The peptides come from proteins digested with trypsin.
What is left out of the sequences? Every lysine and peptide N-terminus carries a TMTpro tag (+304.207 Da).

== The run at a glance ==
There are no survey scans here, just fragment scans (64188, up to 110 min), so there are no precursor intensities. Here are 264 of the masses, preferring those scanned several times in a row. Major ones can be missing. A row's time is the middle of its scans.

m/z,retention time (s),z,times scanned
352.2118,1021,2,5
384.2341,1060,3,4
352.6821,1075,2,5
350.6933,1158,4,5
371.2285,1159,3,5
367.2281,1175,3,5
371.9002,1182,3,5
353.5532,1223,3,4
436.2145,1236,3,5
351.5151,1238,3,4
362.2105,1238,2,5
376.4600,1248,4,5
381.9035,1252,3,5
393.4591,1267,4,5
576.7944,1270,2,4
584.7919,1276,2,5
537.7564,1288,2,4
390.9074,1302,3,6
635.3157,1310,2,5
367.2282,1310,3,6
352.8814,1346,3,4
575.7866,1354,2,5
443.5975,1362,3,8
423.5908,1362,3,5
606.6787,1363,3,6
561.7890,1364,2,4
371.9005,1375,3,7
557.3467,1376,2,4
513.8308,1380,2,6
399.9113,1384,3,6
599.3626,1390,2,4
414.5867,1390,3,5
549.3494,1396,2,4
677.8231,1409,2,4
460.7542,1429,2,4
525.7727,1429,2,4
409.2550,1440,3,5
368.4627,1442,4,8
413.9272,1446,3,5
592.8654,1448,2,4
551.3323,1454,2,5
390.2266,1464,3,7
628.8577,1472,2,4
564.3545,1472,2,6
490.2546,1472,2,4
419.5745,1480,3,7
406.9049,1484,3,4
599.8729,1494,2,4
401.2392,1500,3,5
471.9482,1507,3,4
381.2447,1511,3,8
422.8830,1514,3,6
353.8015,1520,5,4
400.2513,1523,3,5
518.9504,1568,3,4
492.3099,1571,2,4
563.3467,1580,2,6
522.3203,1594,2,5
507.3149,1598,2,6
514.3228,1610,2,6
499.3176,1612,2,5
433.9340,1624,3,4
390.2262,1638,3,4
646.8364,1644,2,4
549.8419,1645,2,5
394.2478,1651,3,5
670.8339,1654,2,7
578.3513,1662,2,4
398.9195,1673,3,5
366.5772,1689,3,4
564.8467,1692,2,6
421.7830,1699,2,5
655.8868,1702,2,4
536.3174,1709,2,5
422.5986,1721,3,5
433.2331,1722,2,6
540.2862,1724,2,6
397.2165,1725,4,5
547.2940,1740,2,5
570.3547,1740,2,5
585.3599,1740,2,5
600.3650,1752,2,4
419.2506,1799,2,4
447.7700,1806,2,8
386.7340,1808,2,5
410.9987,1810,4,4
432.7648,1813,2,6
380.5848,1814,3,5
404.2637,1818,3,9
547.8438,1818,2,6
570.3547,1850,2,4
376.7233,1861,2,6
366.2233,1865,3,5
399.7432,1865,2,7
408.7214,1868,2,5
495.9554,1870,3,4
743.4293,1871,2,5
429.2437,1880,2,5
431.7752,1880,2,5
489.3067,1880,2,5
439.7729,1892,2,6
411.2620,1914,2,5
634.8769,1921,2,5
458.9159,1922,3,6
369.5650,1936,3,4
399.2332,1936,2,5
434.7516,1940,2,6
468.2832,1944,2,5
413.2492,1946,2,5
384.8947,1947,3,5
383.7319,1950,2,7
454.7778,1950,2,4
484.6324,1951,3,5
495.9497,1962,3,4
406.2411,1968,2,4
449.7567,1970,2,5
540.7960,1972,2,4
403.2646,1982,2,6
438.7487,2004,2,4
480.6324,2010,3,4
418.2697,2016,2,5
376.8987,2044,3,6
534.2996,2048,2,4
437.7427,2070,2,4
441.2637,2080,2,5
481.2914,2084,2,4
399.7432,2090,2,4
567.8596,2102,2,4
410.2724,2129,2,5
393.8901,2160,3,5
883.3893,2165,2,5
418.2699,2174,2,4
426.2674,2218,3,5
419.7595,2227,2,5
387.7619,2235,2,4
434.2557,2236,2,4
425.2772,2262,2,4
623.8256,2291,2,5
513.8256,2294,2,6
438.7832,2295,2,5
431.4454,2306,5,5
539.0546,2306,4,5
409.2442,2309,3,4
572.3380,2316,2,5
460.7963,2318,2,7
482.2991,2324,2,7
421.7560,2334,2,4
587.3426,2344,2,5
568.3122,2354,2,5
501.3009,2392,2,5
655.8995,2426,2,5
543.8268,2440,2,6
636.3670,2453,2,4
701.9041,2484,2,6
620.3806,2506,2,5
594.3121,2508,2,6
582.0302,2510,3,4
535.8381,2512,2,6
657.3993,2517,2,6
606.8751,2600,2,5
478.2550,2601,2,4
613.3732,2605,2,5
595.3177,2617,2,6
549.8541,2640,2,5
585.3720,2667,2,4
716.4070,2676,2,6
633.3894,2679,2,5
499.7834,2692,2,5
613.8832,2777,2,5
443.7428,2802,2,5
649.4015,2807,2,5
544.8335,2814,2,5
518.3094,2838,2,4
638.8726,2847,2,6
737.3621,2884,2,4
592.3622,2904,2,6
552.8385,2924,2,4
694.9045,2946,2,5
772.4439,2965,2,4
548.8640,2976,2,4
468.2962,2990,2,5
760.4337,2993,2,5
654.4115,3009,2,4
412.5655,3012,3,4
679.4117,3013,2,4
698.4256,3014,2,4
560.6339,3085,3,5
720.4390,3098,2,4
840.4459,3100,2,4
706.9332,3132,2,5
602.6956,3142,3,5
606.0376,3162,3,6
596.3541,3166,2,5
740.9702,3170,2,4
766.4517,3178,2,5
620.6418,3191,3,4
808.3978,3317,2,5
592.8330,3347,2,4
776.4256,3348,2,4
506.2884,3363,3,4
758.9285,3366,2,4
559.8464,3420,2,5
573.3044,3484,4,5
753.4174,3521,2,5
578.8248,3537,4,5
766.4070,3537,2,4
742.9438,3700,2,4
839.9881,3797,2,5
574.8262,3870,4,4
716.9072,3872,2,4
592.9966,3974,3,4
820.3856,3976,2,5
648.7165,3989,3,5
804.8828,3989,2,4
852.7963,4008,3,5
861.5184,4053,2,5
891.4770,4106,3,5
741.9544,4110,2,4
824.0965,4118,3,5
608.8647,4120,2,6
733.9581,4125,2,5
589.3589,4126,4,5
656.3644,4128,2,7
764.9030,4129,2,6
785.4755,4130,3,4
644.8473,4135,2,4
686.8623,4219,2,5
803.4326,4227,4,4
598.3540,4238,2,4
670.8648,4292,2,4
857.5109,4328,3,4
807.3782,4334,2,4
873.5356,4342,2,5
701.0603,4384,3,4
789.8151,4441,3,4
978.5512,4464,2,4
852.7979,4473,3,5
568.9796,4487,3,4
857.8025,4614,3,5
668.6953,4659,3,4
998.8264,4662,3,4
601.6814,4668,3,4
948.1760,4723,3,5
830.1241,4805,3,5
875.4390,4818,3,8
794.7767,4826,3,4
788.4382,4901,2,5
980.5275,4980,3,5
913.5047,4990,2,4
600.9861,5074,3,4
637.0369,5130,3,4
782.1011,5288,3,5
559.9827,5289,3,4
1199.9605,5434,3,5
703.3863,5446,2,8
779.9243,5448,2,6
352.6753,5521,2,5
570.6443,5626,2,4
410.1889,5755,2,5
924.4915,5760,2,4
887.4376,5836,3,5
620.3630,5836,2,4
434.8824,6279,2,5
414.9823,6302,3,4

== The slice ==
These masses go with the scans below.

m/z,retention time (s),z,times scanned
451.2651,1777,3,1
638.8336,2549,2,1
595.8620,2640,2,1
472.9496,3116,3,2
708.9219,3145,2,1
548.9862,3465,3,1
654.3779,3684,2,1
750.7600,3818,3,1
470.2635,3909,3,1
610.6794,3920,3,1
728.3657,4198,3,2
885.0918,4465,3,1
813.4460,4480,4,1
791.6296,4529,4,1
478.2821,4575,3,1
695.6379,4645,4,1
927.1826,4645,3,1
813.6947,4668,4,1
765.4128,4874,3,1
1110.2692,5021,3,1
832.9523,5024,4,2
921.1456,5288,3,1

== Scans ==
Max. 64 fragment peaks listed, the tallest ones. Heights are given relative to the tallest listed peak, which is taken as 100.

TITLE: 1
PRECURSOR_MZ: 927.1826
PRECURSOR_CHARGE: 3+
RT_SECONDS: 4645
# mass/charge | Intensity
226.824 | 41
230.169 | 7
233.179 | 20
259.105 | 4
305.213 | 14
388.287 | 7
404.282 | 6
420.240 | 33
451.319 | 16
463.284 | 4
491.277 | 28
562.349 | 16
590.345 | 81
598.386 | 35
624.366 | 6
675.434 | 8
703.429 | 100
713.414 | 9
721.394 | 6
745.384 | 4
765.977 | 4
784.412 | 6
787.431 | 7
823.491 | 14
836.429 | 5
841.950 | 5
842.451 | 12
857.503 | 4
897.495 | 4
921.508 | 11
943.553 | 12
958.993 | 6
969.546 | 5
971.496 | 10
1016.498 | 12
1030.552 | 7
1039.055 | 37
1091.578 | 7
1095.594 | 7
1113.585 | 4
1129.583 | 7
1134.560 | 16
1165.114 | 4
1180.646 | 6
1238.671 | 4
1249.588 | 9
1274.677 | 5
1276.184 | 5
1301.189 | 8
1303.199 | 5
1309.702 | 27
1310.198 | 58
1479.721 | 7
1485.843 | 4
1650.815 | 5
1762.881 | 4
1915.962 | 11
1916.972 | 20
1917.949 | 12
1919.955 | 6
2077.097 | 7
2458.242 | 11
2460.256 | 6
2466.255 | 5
What each peak is: 451.319 -> y1+ +K | 598.386 -> y2+ +F | 713.414 -> y3+ +D | 842.451 -> y4+ +E | 971.496 -> y5+ +E | 1134.560 -> y6+ +Y | 1249.588 -> y7+ +D | 2077.097 -> y12+ | 1039.055 -> y12++ | 1095.594 -> y13++ +I | 1180.646 -> y15++ +AV | 787.431 -> y15+++ | 420.240 -> b1+ +D | 491.277 -> b2+ +A | 590.345 -> b3+ +V | 703.429 -> b4+ +I | 857.503 -> b6+ +PG | 765.977 -> b9++ +LQK | 823.491 -> b10++ +D | 969.546 -> b12++ +YE | 1091.578 -> b14++ +ED | 1165.114 -> b15++ +F | 463.284 -> a2+ | 562.349 -> a3+ | 675.434 -> a4+ | 921.508 -> parent-NH3+++ | 943.553 -> internal PGLQKD | 305.213 -> tag ion
Sequence: DAVIPGLQKDYEEDFK (50%); or DAVIPGIQKDYEEDFK (50%)

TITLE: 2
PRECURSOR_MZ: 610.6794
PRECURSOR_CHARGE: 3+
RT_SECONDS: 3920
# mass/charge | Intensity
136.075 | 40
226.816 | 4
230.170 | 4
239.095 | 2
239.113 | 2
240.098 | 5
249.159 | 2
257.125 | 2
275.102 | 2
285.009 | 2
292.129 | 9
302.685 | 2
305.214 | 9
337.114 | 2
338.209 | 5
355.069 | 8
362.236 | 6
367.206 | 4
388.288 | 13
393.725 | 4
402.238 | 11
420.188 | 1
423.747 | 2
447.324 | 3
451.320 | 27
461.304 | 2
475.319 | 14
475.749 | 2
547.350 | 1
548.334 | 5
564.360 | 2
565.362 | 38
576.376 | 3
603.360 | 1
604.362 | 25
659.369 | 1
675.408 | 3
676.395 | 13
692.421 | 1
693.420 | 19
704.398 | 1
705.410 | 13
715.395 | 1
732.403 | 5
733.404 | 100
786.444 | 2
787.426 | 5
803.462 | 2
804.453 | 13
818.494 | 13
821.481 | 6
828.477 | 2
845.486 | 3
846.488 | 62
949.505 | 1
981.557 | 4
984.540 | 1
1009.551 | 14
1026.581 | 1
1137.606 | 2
What each peak is: 451.320 -> y1+ +K | 565.362 -> y2+ +N | 693.420 -> y3+ +Q | 821.481 -> y4+ +Q | 984.540 -> y5+ +Y | 362.236 -> b1+ +G | 475.319 -> b2+ +L | 604.362 -> b3+ +E | 733.404 -> b4+ +E | 846.488 -> b5+ +L | 1009.551 -> b6+ +Y | 1137.606 -> b7+ +Q | 547.350 -> y2-H2O+ | 548.334 -> y2-NH3+ | 675.408 -> y3-H2O+ | 676.395 -> y3-NH3+ | 804.453 -> y4-NH3+ | 715.395 -> b4-H2O+ | 828.477 -> b5-H2O+ | 447.324 -> a2+ | 705.410 -> a4+ | 818.494 -> a5+ | 981.557 -> a6+ | 257.125 -> internal QQ | 292.129 -> internal YQ | 420.188 -> internal YQQ | 136.075 -> immonium Y | 305.214 -> tag ion
Sequence: GLEELYQQNK (99%)

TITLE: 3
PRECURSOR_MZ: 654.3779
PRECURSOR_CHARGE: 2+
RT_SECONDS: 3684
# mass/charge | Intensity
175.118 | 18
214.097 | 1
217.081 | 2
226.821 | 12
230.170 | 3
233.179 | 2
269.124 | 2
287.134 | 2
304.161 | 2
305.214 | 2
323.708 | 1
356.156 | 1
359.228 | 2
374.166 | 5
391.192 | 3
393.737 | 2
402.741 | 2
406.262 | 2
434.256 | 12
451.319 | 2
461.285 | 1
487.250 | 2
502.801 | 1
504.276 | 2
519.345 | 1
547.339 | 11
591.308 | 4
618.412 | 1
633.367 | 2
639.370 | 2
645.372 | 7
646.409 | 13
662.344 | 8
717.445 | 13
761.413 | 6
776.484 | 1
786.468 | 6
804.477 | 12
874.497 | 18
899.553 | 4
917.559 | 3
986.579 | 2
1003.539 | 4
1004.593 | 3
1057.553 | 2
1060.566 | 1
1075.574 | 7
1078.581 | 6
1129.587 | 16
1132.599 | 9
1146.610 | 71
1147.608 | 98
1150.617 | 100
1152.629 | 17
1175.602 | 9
What each peak is: 175.118 -> y1+ +R | 304.161 -> y2+ +E | 391.192 -> y3+ +S | 504.276 -> y4+ +L | 591.308 -> y5+ +S | 662.344 -> y6+ +A | 761.413 -> y7+ +V | 874.497 -> y8+ +L | 434.256 -> b1+ +E | 547.339 -> b2+ +L | 646.409 -> b3+ +V | 717.445 -> b4+ +A | 804.477 -> b5+ +S | 917.559 -> b6+ +L | 1004.593 -> b7+ +S | 287.134 -> y2-NH3+ | 374.166 -> y3-NH3+ | 487.250 -> y4-NH3+ | 786.468 -> b5-H2O+ | 899.553 -> b6-H2O+ | 986.579 -> b7-H2O+ | 406.262 -> a1+ | 519.345 -> a2+ | 618.412 -> a3+ | 776.484 -> a5+ | 645.372 -> parent-H2O++ | 305.214 -> tag ion
Sequence: ELVASLSER (99%)

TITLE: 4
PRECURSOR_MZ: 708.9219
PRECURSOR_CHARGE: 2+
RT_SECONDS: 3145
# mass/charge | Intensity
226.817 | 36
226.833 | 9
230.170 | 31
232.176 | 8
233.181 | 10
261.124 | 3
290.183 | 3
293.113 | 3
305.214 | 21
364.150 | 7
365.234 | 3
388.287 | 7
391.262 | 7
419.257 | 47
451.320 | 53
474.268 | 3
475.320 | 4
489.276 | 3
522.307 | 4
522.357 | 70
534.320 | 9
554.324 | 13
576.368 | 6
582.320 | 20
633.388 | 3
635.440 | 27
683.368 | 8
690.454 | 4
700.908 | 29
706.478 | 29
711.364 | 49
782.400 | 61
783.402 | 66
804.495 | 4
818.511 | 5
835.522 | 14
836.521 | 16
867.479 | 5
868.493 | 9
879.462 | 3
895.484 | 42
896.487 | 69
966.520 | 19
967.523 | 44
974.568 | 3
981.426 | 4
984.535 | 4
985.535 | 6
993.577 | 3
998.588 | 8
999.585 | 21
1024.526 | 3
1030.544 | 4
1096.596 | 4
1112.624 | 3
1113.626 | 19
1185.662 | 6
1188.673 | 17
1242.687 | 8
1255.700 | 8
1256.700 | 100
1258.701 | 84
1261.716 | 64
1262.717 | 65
What each peak is: 451.320 -> y1+ +K | 522.357 -> y2+ +A | 635.440 -> y3+ +I | 706.478 -> y4+ +A | 835.522 -> y5+ +E | 998.588 -> y6+ +Y | 419.257 -> b1+ +N | 582.320 -> b2+ +Y | 711.364 -> b3+ +E | 782.400 -> b4+ +A | 895.484 -> b5+ +I | 966.520 -> b6+ +A | 391.262 -> a1+ | 554.324 -> a2+ | 683.368 -> a3+ | 364.150 -> internal YEA | 305.214 -> tag ion
Sequence: NYEAIAK (99%)

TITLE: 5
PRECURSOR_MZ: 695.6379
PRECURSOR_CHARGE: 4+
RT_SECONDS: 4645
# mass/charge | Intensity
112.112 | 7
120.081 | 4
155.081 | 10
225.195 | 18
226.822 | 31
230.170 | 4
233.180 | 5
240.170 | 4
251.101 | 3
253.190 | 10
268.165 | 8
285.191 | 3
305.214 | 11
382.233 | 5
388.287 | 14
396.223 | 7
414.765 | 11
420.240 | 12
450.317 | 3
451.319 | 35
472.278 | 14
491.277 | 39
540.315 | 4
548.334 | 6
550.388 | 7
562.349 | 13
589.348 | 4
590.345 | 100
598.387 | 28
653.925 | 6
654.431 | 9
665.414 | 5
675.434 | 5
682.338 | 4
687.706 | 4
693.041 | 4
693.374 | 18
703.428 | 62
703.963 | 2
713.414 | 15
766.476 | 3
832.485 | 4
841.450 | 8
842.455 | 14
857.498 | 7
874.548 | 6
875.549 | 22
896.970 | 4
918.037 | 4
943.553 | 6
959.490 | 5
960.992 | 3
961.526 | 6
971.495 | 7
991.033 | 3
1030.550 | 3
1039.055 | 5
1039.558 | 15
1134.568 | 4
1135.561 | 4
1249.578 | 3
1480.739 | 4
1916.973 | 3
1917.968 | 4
What each peak is: 451.319 -> y1+ +K | 598.387 -> y2+ +F | 713.414 -> y3+ +D | 842.455 -> y4+ +E | 971.495 -> y5+ +E | 1134.568 -> y6+ +Y | 1249.578 -> y7+ +D | 841.450 -> y8++ +K | 1039.055 -> y12++ | 693.041 -> y12+++ | 420.240 -> b1+ +D | 491.277 -> b2+ +A | 590.345 -> b3+ +V | 703.428 -> b4+ +I | 857.498 -> b6+ +PG | 896.970 -> y9-NH3++ | 1030.550 -> y12-NH3++ | 562.349 -> a3+ | 675.434 -> a4+ | 155.081 -> internal PG | 268.165 -> internal IPG | 396.223 -> internal PGLQ | 548.334 -> internal KD | 943.553 -> internal PGLQKD | 120.081 -> immonium F | 305.214 -> tag ion
Sequence: DAVIPGLQKDYEEDFK (50%); or DAVIPGIQKDYEEDFK (50%)

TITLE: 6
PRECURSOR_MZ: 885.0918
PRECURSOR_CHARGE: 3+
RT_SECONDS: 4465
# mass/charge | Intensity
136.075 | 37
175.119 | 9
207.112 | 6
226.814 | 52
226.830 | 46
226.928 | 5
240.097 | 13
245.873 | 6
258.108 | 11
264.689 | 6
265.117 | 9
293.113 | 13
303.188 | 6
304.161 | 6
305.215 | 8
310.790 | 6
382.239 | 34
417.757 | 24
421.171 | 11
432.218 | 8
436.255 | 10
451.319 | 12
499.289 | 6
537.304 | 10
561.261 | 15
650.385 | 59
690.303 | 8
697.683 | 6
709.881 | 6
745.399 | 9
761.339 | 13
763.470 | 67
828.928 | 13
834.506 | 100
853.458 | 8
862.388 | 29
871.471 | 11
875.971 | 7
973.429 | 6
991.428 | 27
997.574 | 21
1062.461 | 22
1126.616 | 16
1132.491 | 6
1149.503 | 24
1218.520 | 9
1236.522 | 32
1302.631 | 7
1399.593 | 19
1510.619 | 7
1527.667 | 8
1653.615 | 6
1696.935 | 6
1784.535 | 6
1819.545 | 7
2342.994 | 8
What each peak is: 175.119 -> y1+ +R | 304.161 -> y2+ +E | 432.218 -> y3+ +Q | 561.261 -> y4+ +E | 690.303 -> y5+ +E | 761.339 -> y6+ +A | 862.388 -> y7+ +T | 991.428 -> y8+ +E | 1062.461 -> y9+ +A | 1149.503 -> y10+ +S | 1236.522 -> y11+ +S | 1399.593 -> y12+ +Y | 1527.667 -> y13+ +Q | 436.255 -> b1+ +M | 537.304 -> b2+ +T | 650.385 -> b3+ +L | 763.470 -> b4+ +I | 834.506 -> b5+ +A | 997.574 -> b6+ +Y | 1126.616 -> b7+ +E | 973.429 -> y8-H2O+ | 1218.520 -> y11-H2O+ | 1510.619 -> y13-NH3+ | 240.097 -> internal EQ-H2O | 258.108 -> internal EQ | 265.117 -> internal YE-CO | 293.113 -> internal YE | 421.171 -> internal YEQ | 136.075 -> immonium Y | 305.215 -> tag ion
Sequence: MTLIAYEQYSSAETAEEQER (99%)

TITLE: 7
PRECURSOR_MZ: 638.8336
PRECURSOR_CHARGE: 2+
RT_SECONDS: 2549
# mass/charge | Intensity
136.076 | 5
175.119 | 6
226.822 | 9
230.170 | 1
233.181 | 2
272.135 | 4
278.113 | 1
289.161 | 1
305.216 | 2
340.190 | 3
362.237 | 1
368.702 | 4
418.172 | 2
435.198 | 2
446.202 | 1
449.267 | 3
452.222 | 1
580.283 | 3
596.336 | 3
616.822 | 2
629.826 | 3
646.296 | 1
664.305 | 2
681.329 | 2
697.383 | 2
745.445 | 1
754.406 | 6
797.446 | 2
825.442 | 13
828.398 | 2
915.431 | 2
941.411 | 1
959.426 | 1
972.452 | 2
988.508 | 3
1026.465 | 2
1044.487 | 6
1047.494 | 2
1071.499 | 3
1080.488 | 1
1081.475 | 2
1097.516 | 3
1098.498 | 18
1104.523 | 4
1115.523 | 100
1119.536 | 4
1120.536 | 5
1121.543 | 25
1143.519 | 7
What each peak is: 175.119 -> y1+ +R | 289.161 -> y2+ +N | 452.222 -> y3+ +Y | 580.283 -> y5+ +GA | 681.329 -> y6+ +T | 828.398 -> y7+ +F | 915.431 -> y8+ +S | 362.237 -> b1+ +G | 449.267 -> b2+ +S | 596.336 -> b3+ +F | 697.383 -> b4+ +T | 754.406 -> b5+ +G | 825.442 -> b6+ +A | 988.508 -> b7+ +Y | 272.135 -> y2-NH3+ | 435.198 -> y3-NH3+ | 664.305 -> y6-NH3+ | 797.446 -> a6+ | 629.826 -> parent-H2O++ | 136.076 -> immonium Y | 305.216 -> tag ion
Sequence: GSFTGAYNR (99%)

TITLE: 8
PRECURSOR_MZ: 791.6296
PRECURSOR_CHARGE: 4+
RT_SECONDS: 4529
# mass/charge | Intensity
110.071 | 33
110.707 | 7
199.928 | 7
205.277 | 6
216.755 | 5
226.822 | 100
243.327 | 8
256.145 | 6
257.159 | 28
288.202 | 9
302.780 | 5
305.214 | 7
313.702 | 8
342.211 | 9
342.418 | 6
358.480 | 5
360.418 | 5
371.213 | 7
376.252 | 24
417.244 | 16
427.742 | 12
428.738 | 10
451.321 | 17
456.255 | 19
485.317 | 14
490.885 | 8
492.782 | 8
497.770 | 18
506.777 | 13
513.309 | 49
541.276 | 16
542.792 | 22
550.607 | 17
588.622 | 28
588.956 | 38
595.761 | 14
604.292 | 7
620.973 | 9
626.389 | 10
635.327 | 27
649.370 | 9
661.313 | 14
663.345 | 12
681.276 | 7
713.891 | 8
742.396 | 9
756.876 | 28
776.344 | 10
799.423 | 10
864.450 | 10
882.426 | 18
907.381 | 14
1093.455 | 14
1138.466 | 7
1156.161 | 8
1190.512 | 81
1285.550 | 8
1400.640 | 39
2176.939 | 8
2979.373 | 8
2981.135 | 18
What each peak is: 288.202 -> y2+ +LR | 417.244 -> y3+ +E | 661.313 -> y5+ +ED | 776.344 -> y6+ +D | 907.381 -> y7+ +M | 1093.455 -> y8+ +W | 1190.512 -> y9+ +P | 595.761 -> y9++ | 1400.640 -> y11+ +PL | 376.252 -> b1+ +A | 513.309 -> b2+ +H | 257.159 -> b2++ | 626.389 -> b3+ +I | 313.702 -> b3++ | 342.211 -> b4++ +G | 427.742 -> b6++ +GN | 456.255 -> b7++ +G | 506.777 -> b8++ +T | 635.327 -> b11++ +AGE | 756.876 -> b13++ +WG | 550.607 -> b14+++ +H | 882.426 -> b15++ +N | 588.622 -> b15+++ | 620.973 -> b16+++ +P | 497.770 -> b8-H2O++ | 485.317 -> a2+ | 110.071 -> immonium H | 305.214 -> tag ion | 588.956 -> b15+++ isotope
Sequence: AHIGGNGTAGEWGHNPLPWMDEDELR (99%)

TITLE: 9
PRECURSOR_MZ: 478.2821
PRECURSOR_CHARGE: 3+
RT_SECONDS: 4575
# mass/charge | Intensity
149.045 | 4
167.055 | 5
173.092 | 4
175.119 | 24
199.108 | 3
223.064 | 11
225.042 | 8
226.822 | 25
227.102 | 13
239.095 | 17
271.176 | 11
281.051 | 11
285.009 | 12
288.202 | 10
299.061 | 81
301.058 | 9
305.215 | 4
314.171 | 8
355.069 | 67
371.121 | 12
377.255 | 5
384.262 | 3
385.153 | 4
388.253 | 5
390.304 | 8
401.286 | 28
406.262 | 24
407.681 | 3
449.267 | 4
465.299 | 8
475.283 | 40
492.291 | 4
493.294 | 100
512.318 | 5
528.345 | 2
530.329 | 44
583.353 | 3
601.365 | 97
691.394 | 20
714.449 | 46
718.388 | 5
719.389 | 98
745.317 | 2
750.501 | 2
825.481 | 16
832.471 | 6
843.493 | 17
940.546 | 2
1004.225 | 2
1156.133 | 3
What each peak is: 175.119 -> y1+ +R | 288.202 -> y2+ +L | 401.286 -> y3+ +L | 530.329 -> y4+ +E | 601.365 -> y5+ +A | 714.449 -> y6+ +L | 843.493 -> y7+ +E | 940.546 -> y8+ +P | 406.262 -> b1+ +T | 493.294 -> b2+ +S | 719.389 -> b4+ +PE | 832.471 -> b5+ +L | 271.176 -> y2-NH3+ | 384.262 -> y3-NH3+ | 512.318 -> y4-H2O+ | 583.353 -> y5-H2O+ | 825.481 -> y7-H2O+ | 475.283 -> b2-H2O+ | 465.299 -> a2+ | 691.394 -> a4+ | 199.108 -> internal PE-CO | 227.102 -> internal PE | 314.171 -> internal ELA | 305.215 -> tag ion
Sequence: TSPELAELLR (99%)

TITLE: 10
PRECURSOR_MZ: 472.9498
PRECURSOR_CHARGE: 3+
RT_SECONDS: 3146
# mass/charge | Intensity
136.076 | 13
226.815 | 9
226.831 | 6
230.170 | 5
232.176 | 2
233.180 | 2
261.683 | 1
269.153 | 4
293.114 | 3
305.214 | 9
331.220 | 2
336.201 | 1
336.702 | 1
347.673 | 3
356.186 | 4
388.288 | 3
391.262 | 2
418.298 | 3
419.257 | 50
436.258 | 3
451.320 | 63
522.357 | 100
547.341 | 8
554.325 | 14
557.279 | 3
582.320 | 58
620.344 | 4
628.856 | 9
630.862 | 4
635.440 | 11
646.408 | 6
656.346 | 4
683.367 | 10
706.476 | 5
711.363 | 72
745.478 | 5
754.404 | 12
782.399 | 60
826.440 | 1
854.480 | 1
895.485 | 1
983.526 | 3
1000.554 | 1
The same neutral mass as scan 4, at another charge and at about the same time. Shared peaks include scan 4's b2+, b3+, b4+, b5+, y1+, y2+, y3+ and y4+.
What each peak is: 451.320 -> y1+ +K | 522.357 -> y2+ +A | 261.683 -> y2++ | 635.440 -> y3+ +I | 706.476 -> y4+ +A | 419.257 -> b1+ +N | 582.320 -> b2+ +Y | 711.363 -> b3+ +E | 782.399 -> b4+ +A | 895.485 -> b5+ +I | 391.262 -> a1+ | 554.325 -> a2+ | 683.367 -> a3+ | 754.404 -> a4+ | 293.114 -> internal YE | 136.076 -> immonium Y | 305.214 -> tag ion
Sequence: NYEAIAK (98%)

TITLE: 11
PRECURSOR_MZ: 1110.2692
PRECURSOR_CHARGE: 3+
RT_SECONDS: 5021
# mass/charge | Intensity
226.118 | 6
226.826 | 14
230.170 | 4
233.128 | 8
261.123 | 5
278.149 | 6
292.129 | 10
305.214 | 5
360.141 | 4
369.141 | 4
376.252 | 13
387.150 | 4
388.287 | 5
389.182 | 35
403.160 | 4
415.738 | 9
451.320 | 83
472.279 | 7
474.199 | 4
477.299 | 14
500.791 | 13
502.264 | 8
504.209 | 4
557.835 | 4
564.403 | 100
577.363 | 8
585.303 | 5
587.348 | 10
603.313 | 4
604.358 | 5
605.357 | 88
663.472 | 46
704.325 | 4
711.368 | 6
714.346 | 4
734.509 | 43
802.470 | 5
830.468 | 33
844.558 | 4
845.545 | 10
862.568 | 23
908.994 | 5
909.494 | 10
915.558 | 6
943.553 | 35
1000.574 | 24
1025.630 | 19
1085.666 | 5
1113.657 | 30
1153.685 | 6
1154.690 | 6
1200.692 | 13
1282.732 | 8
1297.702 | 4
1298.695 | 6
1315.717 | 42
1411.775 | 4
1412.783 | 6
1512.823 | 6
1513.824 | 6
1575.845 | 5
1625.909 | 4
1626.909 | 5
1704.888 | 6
What each peak is: 451.320 -> y1+ +K | 564.403 -> y2+ +L | 663.472 -> y3+ +V | 734.509 -> y4+ +A | 862.568 -> y5+ +Q | 1025.630 -> y6+ +Y | 1153.685 -> y7+ +Q | 1282.732 -> y8+ +E | 1411.775 -> y9+ +E | 1512.823 -> y10+ +T | 1625.909 -> y11+ +L | 376.252 -> b1+ +A | 477.299 -> b2+ +T | 605.357 -> b3+ +Q | 830.468 -> b5+ +PQ | 943.553 -> b6+ +L | 1000.574 -> b7+ +G | 1113.657 -> b8+ +I | 1200.692 -> b9+ +S | 1315.717 -> b10+ +D | 1575.845 -> b12+ +PY | 845.545 -> y5-NH3+ | 587.348 -> b3-H2O+ | 1297.702 -> b10-H2O+ | 1298.695 -> b10-NH3+ | 577.363 -> a3+ | 802.470 -> a5+ | 915.558 -> a6+ | 1085.666 -> a8+ | 226.118 -> internal QP | 233.128 -> internal PY-CO | 261.123 -> internal PY | 292.129 -> internal YQ | 360.141 -> internal TEE | 369.141 -> internal EEQ-H2O | 387.150 -> internal EEQ | 389.182 -> internal PYQ | 502.264 -> internal PYQL | 504.209 -> internal DPYQ | 603.313 -> internal PYQLT | 305.214 -> tag ion | 1154.690 -> y7+ isotope | 1412.783 -> y9+ isotope | 1513.824 -> y10+ isotope | 1626.909 -> y11+ isotope
Sequence: ATQPQLGISDPYQLTEEQYQAVLK (99%)

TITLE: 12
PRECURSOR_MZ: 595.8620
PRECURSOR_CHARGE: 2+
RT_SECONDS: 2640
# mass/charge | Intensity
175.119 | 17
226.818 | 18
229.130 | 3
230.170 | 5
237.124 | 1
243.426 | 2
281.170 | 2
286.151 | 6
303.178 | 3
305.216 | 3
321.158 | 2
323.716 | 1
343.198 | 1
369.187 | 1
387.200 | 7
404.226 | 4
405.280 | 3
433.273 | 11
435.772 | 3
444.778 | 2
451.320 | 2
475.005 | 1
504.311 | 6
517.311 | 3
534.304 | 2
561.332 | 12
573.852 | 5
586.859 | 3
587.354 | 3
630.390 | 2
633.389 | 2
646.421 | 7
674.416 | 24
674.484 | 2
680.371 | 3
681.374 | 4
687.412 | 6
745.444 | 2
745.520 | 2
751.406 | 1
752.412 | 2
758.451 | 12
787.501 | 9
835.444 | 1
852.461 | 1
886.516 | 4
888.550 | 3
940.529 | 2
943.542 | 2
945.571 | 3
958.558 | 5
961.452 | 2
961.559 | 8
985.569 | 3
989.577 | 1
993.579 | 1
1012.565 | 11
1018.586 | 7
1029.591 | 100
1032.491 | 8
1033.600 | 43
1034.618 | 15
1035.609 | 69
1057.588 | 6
What each peak is: 175.119 -> y1+ +R | 303.178 -> y3+ +GA | 404.226 -> y4+ +T | 517.311 -> y5+ +I | 630.390 -> y6+ +I | 687.412 -> y7+ +G | 758.451 -> y8+ +A | 433.273 -> b1+ +Q | 504.311 -> b2+ +A | 561.332 -> b3+ +G | 674.416 -> b4+ +I | 787.501 -> b5+ +I | 888.550 -> b6+ +T | 945.571 -> b7+ +G | 229.130 -> y2-NH3+ | 286.151 -> y3-NH3+ | 387.200 -> y4-NH3+ | 405.280 -> a1+ | 646.421 -> a4+ | 586.859 -> parent-H2O++ | 587.354 -> parent-NH3++ | 343.198 -> internal ITGA | 305.216 -> tag ion
Sequence: QAGIITGAR (99%)

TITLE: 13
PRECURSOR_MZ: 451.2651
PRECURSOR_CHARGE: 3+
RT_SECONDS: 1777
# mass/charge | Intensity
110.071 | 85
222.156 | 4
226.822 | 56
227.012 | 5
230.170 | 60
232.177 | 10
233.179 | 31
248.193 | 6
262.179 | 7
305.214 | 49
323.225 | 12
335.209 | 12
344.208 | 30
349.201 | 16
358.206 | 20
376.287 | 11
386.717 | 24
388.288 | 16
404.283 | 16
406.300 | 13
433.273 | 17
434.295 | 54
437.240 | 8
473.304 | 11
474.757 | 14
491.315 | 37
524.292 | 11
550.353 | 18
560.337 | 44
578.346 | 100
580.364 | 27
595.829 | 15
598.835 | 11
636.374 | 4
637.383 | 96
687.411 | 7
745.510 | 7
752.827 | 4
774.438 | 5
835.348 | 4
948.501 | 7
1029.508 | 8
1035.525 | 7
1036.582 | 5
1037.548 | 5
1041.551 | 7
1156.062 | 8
What each peak is: 580.364 -> y2+ +EK | 637.383 -> y3+ +G | 774.438 -> y4+ +H | 948.501 -> y6+ +SS | 474.757 -> y6++ | 404.283 -> b1+ +V | 491.315 -> b2+ +S | 578.346 -> b3+ +S | 358.206 -> b4++ +H | 386.717 -> b5++ +G | 434.295 -> y1-NH3+ | 473.304 -> b2-H2O+ | 560.337 -> b3-H2O+ | 349.201 -> b4-H2O++ | 376.287 -> a1+ | 550.353 -> a3+ | 110.071 -> immonium H | 305.214 -> tag ion
Sequence: VSSHGEK (98%)

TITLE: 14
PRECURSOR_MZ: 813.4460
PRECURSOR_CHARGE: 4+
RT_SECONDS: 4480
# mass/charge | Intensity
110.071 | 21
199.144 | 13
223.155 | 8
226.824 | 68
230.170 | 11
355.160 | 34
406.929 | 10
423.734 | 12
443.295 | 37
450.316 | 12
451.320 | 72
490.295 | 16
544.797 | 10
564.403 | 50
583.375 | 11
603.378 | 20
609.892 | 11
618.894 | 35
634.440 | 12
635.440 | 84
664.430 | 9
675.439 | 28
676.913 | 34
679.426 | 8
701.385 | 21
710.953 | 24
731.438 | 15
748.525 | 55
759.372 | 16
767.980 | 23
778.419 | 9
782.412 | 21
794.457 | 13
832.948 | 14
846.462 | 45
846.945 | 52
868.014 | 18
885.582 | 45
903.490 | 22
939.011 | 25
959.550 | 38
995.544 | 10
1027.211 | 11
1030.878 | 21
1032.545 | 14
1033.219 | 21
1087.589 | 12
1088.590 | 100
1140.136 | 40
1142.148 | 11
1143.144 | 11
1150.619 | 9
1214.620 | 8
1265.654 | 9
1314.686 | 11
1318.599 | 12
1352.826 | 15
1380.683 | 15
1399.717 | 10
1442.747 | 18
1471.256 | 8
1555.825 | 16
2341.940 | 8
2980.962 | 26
What each peak is: 451.320 -> y1+ +K | 564.403 -> y2+ +L | 679.426 -> y3+ +D | 794.457 -> y4+ +D | 1150.619 -> y8+ | 1265.654 -> y9+ +D | 583.375 -> b5++ | 618.894 -> b6++ +A | 675.439 -> b7++ +I | 710.953 -> b8++ +A | 767.980 -> b9++ +N | 868.014 -> b11++ +AE | 609.892 -> b6-H2O++ | 110.071 -> immonium H
Sequence: KVLESAIANAEHNDGADIDDLK (99%)
Probably mixed in: GQIQDIEPEQIHLAIK (3+), giving 490.295 -> b2+ | 603.378 -> b3+ | 635.440 -> y3+ | 731.438 -> b4+ | 748.525 -> y4+ | 846.462 -> b5+ | 885.582 -> y5+ | 959.550 -> b6+ | 1088.590 -> b7+ | 1314.686 -> b9+ | 1352.826 -> y9+ | 1442.747 -> b10+ | 1555.825 -> b11+

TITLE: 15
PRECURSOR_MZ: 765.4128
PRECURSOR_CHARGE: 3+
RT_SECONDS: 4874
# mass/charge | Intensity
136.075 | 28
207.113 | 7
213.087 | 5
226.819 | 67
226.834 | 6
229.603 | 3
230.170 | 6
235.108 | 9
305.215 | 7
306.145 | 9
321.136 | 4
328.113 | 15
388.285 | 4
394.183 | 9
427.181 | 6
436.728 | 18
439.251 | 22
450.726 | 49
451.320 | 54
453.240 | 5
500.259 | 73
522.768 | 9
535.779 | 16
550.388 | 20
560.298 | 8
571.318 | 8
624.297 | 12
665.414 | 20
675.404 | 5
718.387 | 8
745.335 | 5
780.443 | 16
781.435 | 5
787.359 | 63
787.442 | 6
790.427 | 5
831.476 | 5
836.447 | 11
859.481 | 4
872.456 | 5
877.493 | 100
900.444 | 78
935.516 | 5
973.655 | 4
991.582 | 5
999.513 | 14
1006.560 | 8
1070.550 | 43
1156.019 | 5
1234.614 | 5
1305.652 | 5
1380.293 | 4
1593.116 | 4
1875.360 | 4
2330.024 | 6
What each peak is: 451.320 -> y1+ +K | 550.388 -> y2+ +V | 665.414 -> y3+ +D | 780.443 -> y4+ +D | 877.493 -> y5+ +P | 439.251 -> y5++ | 624.297 -> b3+ +M[+15.9949]GD | 787.359 -> b4+ +Y | 900.444 -> b5+ +I | 999.513 -> b6+ +V | 1070.550 -> b7+ +A | 859.481 -> y5-H2O+ | 560.298 -> b3-CH4SO+ | 836.447 -> b5-CH4SO+ | 935.516 -> b6-CH4SO+ | 207.113 -> internal AY-CO | 213.087 -> internal PD | 235.108 -> internal AY | 306.145 -> internal AYA | 328.113 -> internal PDD | 427.181 -> internal PDDV | 136.075 -> immonium Y | 305.215 -> tag ion
Sequence: M[+15.9949]GDYIVAYALPDDVK (99%)

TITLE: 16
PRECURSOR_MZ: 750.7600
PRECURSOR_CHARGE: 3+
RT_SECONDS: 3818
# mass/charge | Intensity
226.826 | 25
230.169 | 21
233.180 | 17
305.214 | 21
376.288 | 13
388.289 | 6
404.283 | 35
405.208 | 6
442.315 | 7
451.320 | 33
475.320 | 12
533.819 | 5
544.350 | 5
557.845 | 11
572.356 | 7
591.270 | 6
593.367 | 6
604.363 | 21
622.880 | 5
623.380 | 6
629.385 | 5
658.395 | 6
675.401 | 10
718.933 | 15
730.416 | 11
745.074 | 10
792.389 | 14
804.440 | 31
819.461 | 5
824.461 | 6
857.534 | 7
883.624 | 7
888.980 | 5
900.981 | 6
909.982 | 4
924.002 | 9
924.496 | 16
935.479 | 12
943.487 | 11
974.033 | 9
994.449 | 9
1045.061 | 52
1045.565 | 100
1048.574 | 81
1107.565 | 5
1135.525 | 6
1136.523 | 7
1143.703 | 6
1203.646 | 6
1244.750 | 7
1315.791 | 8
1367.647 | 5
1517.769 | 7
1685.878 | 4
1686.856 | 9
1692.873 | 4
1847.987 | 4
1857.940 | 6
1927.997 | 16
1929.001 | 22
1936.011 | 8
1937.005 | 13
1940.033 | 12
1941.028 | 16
What each peak is: 451.320 -> y1+ +K | 883.624 -> y2+ +K | 442.315 -> y2++ | 1143.703 -> y4+ +ME | 572.356 -> y4++ | 1244.750 -> y5+ +T | 622.880 -> y5++ | 1315.791 -> y6+ +A | 658.395 -> y6++ | 924.002 -> y11++ | 404.283 -> b1+ +V | 475.320 -> b2+ +A | 604.363 -> b3+ +E | 675.401 -> b4+ +A | 804.440 -> b5+ +E | 935.479 -> b6+ +M | 1107.565 -> b8+ +AT | 1367.647 -> b10+ +ME | 376.288 -> a1+ | 305.214 -> tag ion | 623.380 -> y5++ isotope | 924.496 -> y11++ isotope
Sequence: VAEAEMATMEKK (99%)

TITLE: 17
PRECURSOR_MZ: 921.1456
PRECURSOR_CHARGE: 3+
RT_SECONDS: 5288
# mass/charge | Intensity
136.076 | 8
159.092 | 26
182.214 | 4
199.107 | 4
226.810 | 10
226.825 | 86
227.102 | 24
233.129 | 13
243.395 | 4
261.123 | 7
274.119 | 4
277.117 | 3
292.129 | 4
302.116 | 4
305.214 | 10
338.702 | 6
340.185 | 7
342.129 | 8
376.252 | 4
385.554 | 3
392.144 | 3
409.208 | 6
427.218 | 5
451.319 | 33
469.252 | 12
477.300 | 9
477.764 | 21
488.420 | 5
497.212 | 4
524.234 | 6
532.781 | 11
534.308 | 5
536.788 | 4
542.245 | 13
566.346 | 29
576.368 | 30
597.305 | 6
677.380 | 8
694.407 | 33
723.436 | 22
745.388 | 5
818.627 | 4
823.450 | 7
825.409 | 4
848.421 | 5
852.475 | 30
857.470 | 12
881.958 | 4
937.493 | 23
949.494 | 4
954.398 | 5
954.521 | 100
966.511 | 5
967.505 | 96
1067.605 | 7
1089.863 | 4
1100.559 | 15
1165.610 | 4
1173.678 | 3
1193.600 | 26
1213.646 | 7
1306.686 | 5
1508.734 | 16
What each peak is: 451.319 -> y1+ +K | 566.346 -> y2+ +D | 694.407 -> y3+ +Q | 857.470 -> y4+ +Y | 954.521 -> y5+ +P | 477.764 -> y5++ | 1067.605 -> y6+ +L | 534.308 -> y6++ | 376.252 -> b1+ +A | 477.300 -> b2+ +T | 576.368 -> b3+ +V | 723.436 -> b4+ +F | 852.475 -> b5+ +E | 967.505 -> b6+ +D | 1193.600 -> b8+ +PE | 1306.686 -> b9+ +L | 1508.734 -> b11+ +SD | 677.380 -> y3-NH3+ | 338.702 -> y3-H2O++ | 937.493 -> y5-NH3+ | 469.252 -> y5-NH3++ | 949.494 -> b6-H2O+ | 1165.610 -> a8+ | 199.107 -> internal PE-CO | 227.102 -> internal PE | 233.129 -> internal PY-CO | 261.123 -> internal PY | 274.119 -> internal DW-CO | 277.117 -> internal FE | 292.129 -> internal YQ | 302.116 -> internal DW | 340.185 -> internal PEL | 342.129 -> internal EDP | 392.144 -> internal FED | 427.218 -> internal PELS | 542.245 -> internal PELSD | 136.076 -> immonium Y | 159.092 -> immonium W | 305.214 -> tag ion
Sequence: ATVFEDPELSDWLPYQDK (99%)

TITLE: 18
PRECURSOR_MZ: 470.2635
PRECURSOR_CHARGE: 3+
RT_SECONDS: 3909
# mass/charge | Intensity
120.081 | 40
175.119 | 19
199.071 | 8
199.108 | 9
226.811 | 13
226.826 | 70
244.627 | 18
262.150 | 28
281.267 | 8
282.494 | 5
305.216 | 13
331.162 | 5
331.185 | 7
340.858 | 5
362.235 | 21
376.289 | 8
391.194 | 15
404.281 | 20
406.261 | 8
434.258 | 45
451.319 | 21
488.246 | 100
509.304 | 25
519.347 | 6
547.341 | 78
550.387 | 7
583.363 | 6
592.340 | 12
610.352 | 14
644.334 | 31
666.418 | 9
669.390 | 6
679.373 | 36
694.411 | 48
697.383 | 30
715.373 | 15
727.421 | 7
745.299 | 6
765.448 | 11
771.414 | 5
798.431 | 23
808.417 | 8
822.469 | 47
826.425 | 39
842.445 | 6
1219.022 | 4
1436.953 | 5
What each peak is: 175.119 -> y1+ +R | 262.150 -> y2+ +S | 391.194 -> y3+ +E | 488.246 -> y4+ +P | 244.627 -> y4++ | 644.334 -> y6+ +GV | 715.373 -> y7+ +A | 434.258 -> b1+ +E | 547.341 -> b2+ +L | 694.411 -> b3+ +F | 765.448 -> b4+ +A | 822.469 -> b5+ +G | 406.261 -> a1+ | 519.347 -> a2+ | 666.418 -> a3+ | 120.081 -> immonium F | 305.216 -> tag ion
Sequence: ELFAGVPESR (99%)

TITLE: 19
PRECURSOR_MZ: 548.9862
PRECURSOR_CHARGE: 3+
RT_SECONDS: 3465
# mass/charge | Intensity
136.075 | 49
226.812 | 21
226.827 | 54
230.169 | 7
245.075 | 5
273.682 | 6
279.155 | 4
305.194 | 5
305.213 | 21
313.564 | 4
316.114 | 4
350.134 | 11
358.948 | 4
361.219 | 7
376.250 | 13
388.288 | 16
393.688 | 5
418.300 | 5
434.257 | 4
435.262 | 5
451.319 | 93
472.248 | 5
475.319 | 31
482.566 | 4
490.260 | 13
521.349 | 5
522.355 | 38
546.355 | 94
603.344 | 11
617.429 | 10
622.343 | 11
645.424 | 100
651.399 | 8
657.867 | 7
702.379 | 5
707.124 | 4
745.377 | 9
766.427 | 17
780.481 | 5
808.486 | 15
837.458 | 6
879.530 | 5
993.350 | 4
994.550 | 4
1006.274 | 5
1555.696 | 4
What each peak is: 451.319 -> y1+ +K | 522.355 -> y2+ +A | 651.399 -> y3+ +Q[+0.9840] | 766.427 -> y4+ +D | 837.458 -> y5+ +A | 376.250 -> b1+ +A | 475.319 -> b2+ +V | 546.355 -> b3+ +A | 645.424 -> b4+ +V | 808.486 -> b5+ +Y | 879.530 -> b6+ +A | 994.550 -> b7+ +D | 617.429 -> a4+ | 245.075 -> internal DQ[+0.9840] | 316.114 -> internal ADQ[+0.9840] | 350.134 -> internal YAD | 136.075 -> immonium Y | 305.213 -> tag ion
Sequence: AVAVYADQ[+0.9840]AK (99%)

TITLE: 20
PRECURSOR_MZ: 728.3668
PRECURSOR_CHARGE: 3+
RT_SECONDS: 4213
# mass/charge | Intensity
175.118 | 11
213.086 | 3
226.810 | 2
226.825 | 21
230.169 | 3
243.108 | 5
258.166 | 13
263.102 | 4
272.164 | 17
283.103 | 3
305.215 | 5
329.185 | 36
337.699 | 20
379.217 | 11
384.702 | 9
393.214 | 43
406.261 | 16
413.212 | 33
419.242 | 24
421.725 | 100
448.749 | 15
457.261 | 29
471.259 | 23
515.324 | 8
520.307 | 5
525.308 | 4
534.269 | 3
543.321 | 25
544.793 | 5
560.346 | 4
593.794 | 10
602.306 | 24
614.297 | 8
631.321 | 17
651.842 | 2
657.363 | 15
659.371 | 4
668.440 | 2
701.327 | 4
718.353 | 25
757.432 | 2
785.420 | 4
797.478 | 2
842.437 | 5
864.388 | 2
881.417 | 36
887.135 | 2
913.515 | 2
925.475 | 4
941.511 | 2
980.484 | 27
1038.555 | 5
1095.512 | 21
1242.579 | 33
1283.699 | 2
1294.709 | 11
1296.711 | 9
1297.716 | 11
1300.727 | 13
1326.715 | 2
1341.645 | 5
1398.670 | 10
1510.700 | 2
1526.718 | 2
What each peak is: 175.118 -> y1+ +R | 419.242 -> y3+ +ML | 534.269 -> y4+ +D | 631.321 -> y5+ +P | 718.353 -> y6+ +S | 881.417 -> y7+ +Y | 980.484 -> y8+ +V | 1095.512 -> y9+ +D | 1242.579 -> y10+ +F | 1341.645 -> y11+ +V | 1398.670 -> y12+ +G | 1526.718 -> y13+ +Q | 406.261 -> b1+ +T | 543.321 -> b2+ +H | 272.164 -> b2++ | 657.363 -> b3+ +N | 329.185 -> b3++ | 785.420 -> b4+ +Q | 393.214 -> b4++ | 842.437 -> b5+ +G | 421.725 -> b5++ | 941.511 -> b6+ +V | 471.259 -> b6++ | 544.793 -> b7++ +F | 602.306 -> b8++ +D | 651.842 -> b9++ +V | 614.297 -> y5-NH3+ | 701.327 -> y6-NH3+ | 864.388 -> y7-NH3+ | 525.308 -> b2-H2O+ | 384.702 -> b4-NH3++ | 413.212 -> b5-NH3++ | 593.794 -> b8-NH3++ | 515.324 -> a2+ | 913.515 -> a6+ | 213.086 -> internal PD | 243.108 -> internal NQ | 263.102 -> internal FD | 305.215 -> tag ion
Sequence: THNQGVFDVYSPDMLR (99%)

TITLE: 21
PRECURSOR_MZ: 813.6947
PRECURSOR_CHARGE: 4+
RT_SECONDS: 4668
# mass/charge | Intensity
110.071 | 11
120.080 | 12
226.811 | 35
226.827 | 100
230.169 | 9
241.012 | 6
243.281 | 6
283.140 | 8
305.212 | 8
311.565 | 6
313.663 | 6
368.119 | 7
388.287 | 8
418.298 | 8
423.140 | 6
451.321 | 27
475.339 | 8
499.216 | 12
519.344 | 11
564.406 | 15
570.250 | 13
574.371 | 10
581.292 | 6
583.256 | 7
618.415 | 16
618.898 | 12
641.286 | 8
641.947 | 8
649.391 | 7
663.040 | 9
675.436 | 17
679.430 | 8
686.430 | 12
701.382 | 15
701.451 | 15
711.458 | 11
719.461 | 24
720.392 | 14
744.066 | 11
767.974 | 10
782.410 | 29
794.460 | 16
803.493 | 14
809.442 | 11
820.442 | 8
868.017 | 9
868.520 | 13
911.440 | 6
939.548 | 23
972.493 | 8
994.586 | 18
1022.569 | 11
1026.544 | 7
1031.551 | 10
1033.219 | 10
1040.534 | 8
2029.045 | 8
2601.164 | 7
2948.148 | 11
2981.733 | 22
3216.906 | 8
Relative to scan 14, the neutral mass is about 0.99 Da heavier. The peaks in common include scan 14's b6++, b7++, b9++, b11++, y1+, y2+, y3+ and y4+.
What each peak is: 451.321 -> y1+ +K | 564.406 -> y2+ +L | 679.430 -> y3+ +D | 794.460 -> y4+ +D | 1022.569 -> y6+ +DI | 475.339 -> b3++ +KVL | 618.898 -> b6++ +ESA | 675.436 -> b7++ +I | 767.974 -> b9++ +AN | 803.493 -> b10++ +A | 868.017 -> b11++ +E | 663.040 -> b13+++ +HN[+0.9840] | 701.382 -> b14+++ +D | 720.392 -> b15+++ +G | 744.066 -> b16+++ +A | 782.410 -> b17+++ +D | 574.371 -> b5-H2O++ | 809.442 -> parent-NH3++++ | 368.119 -> internal HN[+0.9840]D | 110.071 -> immonium H | 305.212 -> tag ion | 868.520 -> b11++ isotope
Sequence: KVLESAIANAEHN[+0.9840]DGADIDDLK (90%)

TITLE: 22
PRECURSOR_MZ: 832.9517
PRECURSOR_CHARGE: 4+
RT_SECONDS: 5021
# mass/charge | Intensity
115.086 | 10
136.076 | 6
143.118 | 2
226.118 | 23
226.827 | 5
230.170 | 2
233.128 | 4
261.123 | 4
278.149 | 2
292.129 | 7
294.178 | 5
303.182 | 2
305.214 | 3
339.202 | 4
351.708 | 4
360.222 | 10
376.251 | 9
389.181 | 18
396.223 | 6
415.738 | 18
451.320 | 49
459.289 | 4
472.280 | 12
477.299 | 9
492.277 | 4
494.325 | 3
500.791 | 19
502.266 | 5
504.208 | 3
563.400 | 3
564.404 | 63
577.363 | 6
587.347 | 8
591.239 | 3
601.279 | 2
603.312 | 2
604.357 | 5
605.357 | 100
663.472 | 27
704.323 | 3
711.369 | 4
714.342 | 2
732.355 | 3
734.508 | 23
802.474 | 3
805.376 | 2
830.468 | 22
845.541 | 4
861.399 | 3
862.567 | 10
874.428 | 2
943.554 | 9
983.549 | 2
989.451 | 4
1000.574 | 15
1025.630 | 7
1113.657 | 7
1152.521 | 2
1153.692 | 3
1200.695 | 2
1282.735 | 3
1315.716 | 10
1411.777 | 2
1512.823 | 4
Same neutral mass as scan 11, in a different charge state and at about the same time. The peaks in common include scan 11's y3+, y4+, y5+, y6+, y7+, y8+, y9+ and y10+.
What each peak is: 451.320 -> y1+ +K | 564.404 -> y2+ +L | 663.472 -> y3+ +V | 734.508 -> y4+ +A | 862.567 -> y5+ +Q | 1025.630 -> y6+ +Y | 1153.692 -> y7+ +Q | 1282.735 -> y8+ +E | 1411.777 -> y9+ +E | 1512.823 -> y10+ +T | 376.251 -> b1+ +A | 477.299 -> b2+ +T | 605.357 -> b3+ +Q | 830.468 -> b5+ +PQ | 943.554 -> b6+ +L | 1000.574 -> b7+ +G | 1113.657 -> b8+ +I | 1200.695 -> b9+ +S | 1315.716 -> b10+ +D | 845.541 -> y5-NH3+ | 459.289 -> b2-H2O+ | 587.347 -> b3-H2O+ | 983.549 -> b7-NH3+ | 577.363 -> a3+ | 802.474 -> a5+ | 226.118 -> internal QP | 233.128 -> internal PY-CO | 261.123 -> internal PY | 292.129 -> internal YQ | 339.202 -> internal PQL | 389.181 -> internal PYQ | 396.223 -> internal PQLG | 502.266 -> internal PYQL | 504.208 -> internal DPYQ | 603.312 -> internal PYQLT | 732.355 -> internal PYQLTE | 136.076 -> immonium Y | 305.214 -> tag ion
Sequence: ATQPQLGISDPYQLTEEQYQAVLK (99%)

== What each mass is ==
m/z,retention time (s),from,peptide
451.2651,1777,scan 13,VSSHGEK
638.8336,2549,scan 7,GSFTGAYNR
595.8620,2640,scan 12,QAGIITGAR
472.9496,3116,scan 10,NYEAIAK
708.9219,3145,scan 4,NYEAIAK
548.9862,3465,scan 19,AVAVYADQ[+0.9840]AK
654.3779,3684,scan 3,ELVASLSER
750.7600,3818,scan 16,VAEAEMATMEKK
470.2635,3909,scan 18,ELFAGVPESR
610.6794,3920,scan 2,GLEELYQQNK
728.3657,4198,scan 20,THNQGVFDVYSPDMLR
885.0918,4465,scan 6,MTLIAYEQYSSAETAEEQER
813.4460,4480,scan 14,KVLESAIANAEHNDGADIDDLK
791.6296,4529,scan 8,AHIGGNGTAGEWGHNPLPWMDEDELR
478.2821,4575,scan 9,TSPELAELLR
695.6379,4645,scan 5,DAVIPGLQKDYEEDFK (I or L uncertain)
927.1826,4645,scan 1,DAVIPGLQKDYEEDFK (I or L uncertain)
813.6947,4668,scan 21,KVLESAIANAEHN[+0.9840]DGADIDDLK
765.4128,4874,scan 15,M[+15.9949]GDYIVAYALPDDVK
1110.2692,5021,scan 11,ATQPQLGISDPYQLTEEQYQAVLK
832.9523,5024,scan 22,ATQPQLGISDPYQLTEEQYQAVLK
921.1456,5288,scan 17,ATVFEDPELSDWLPYQDK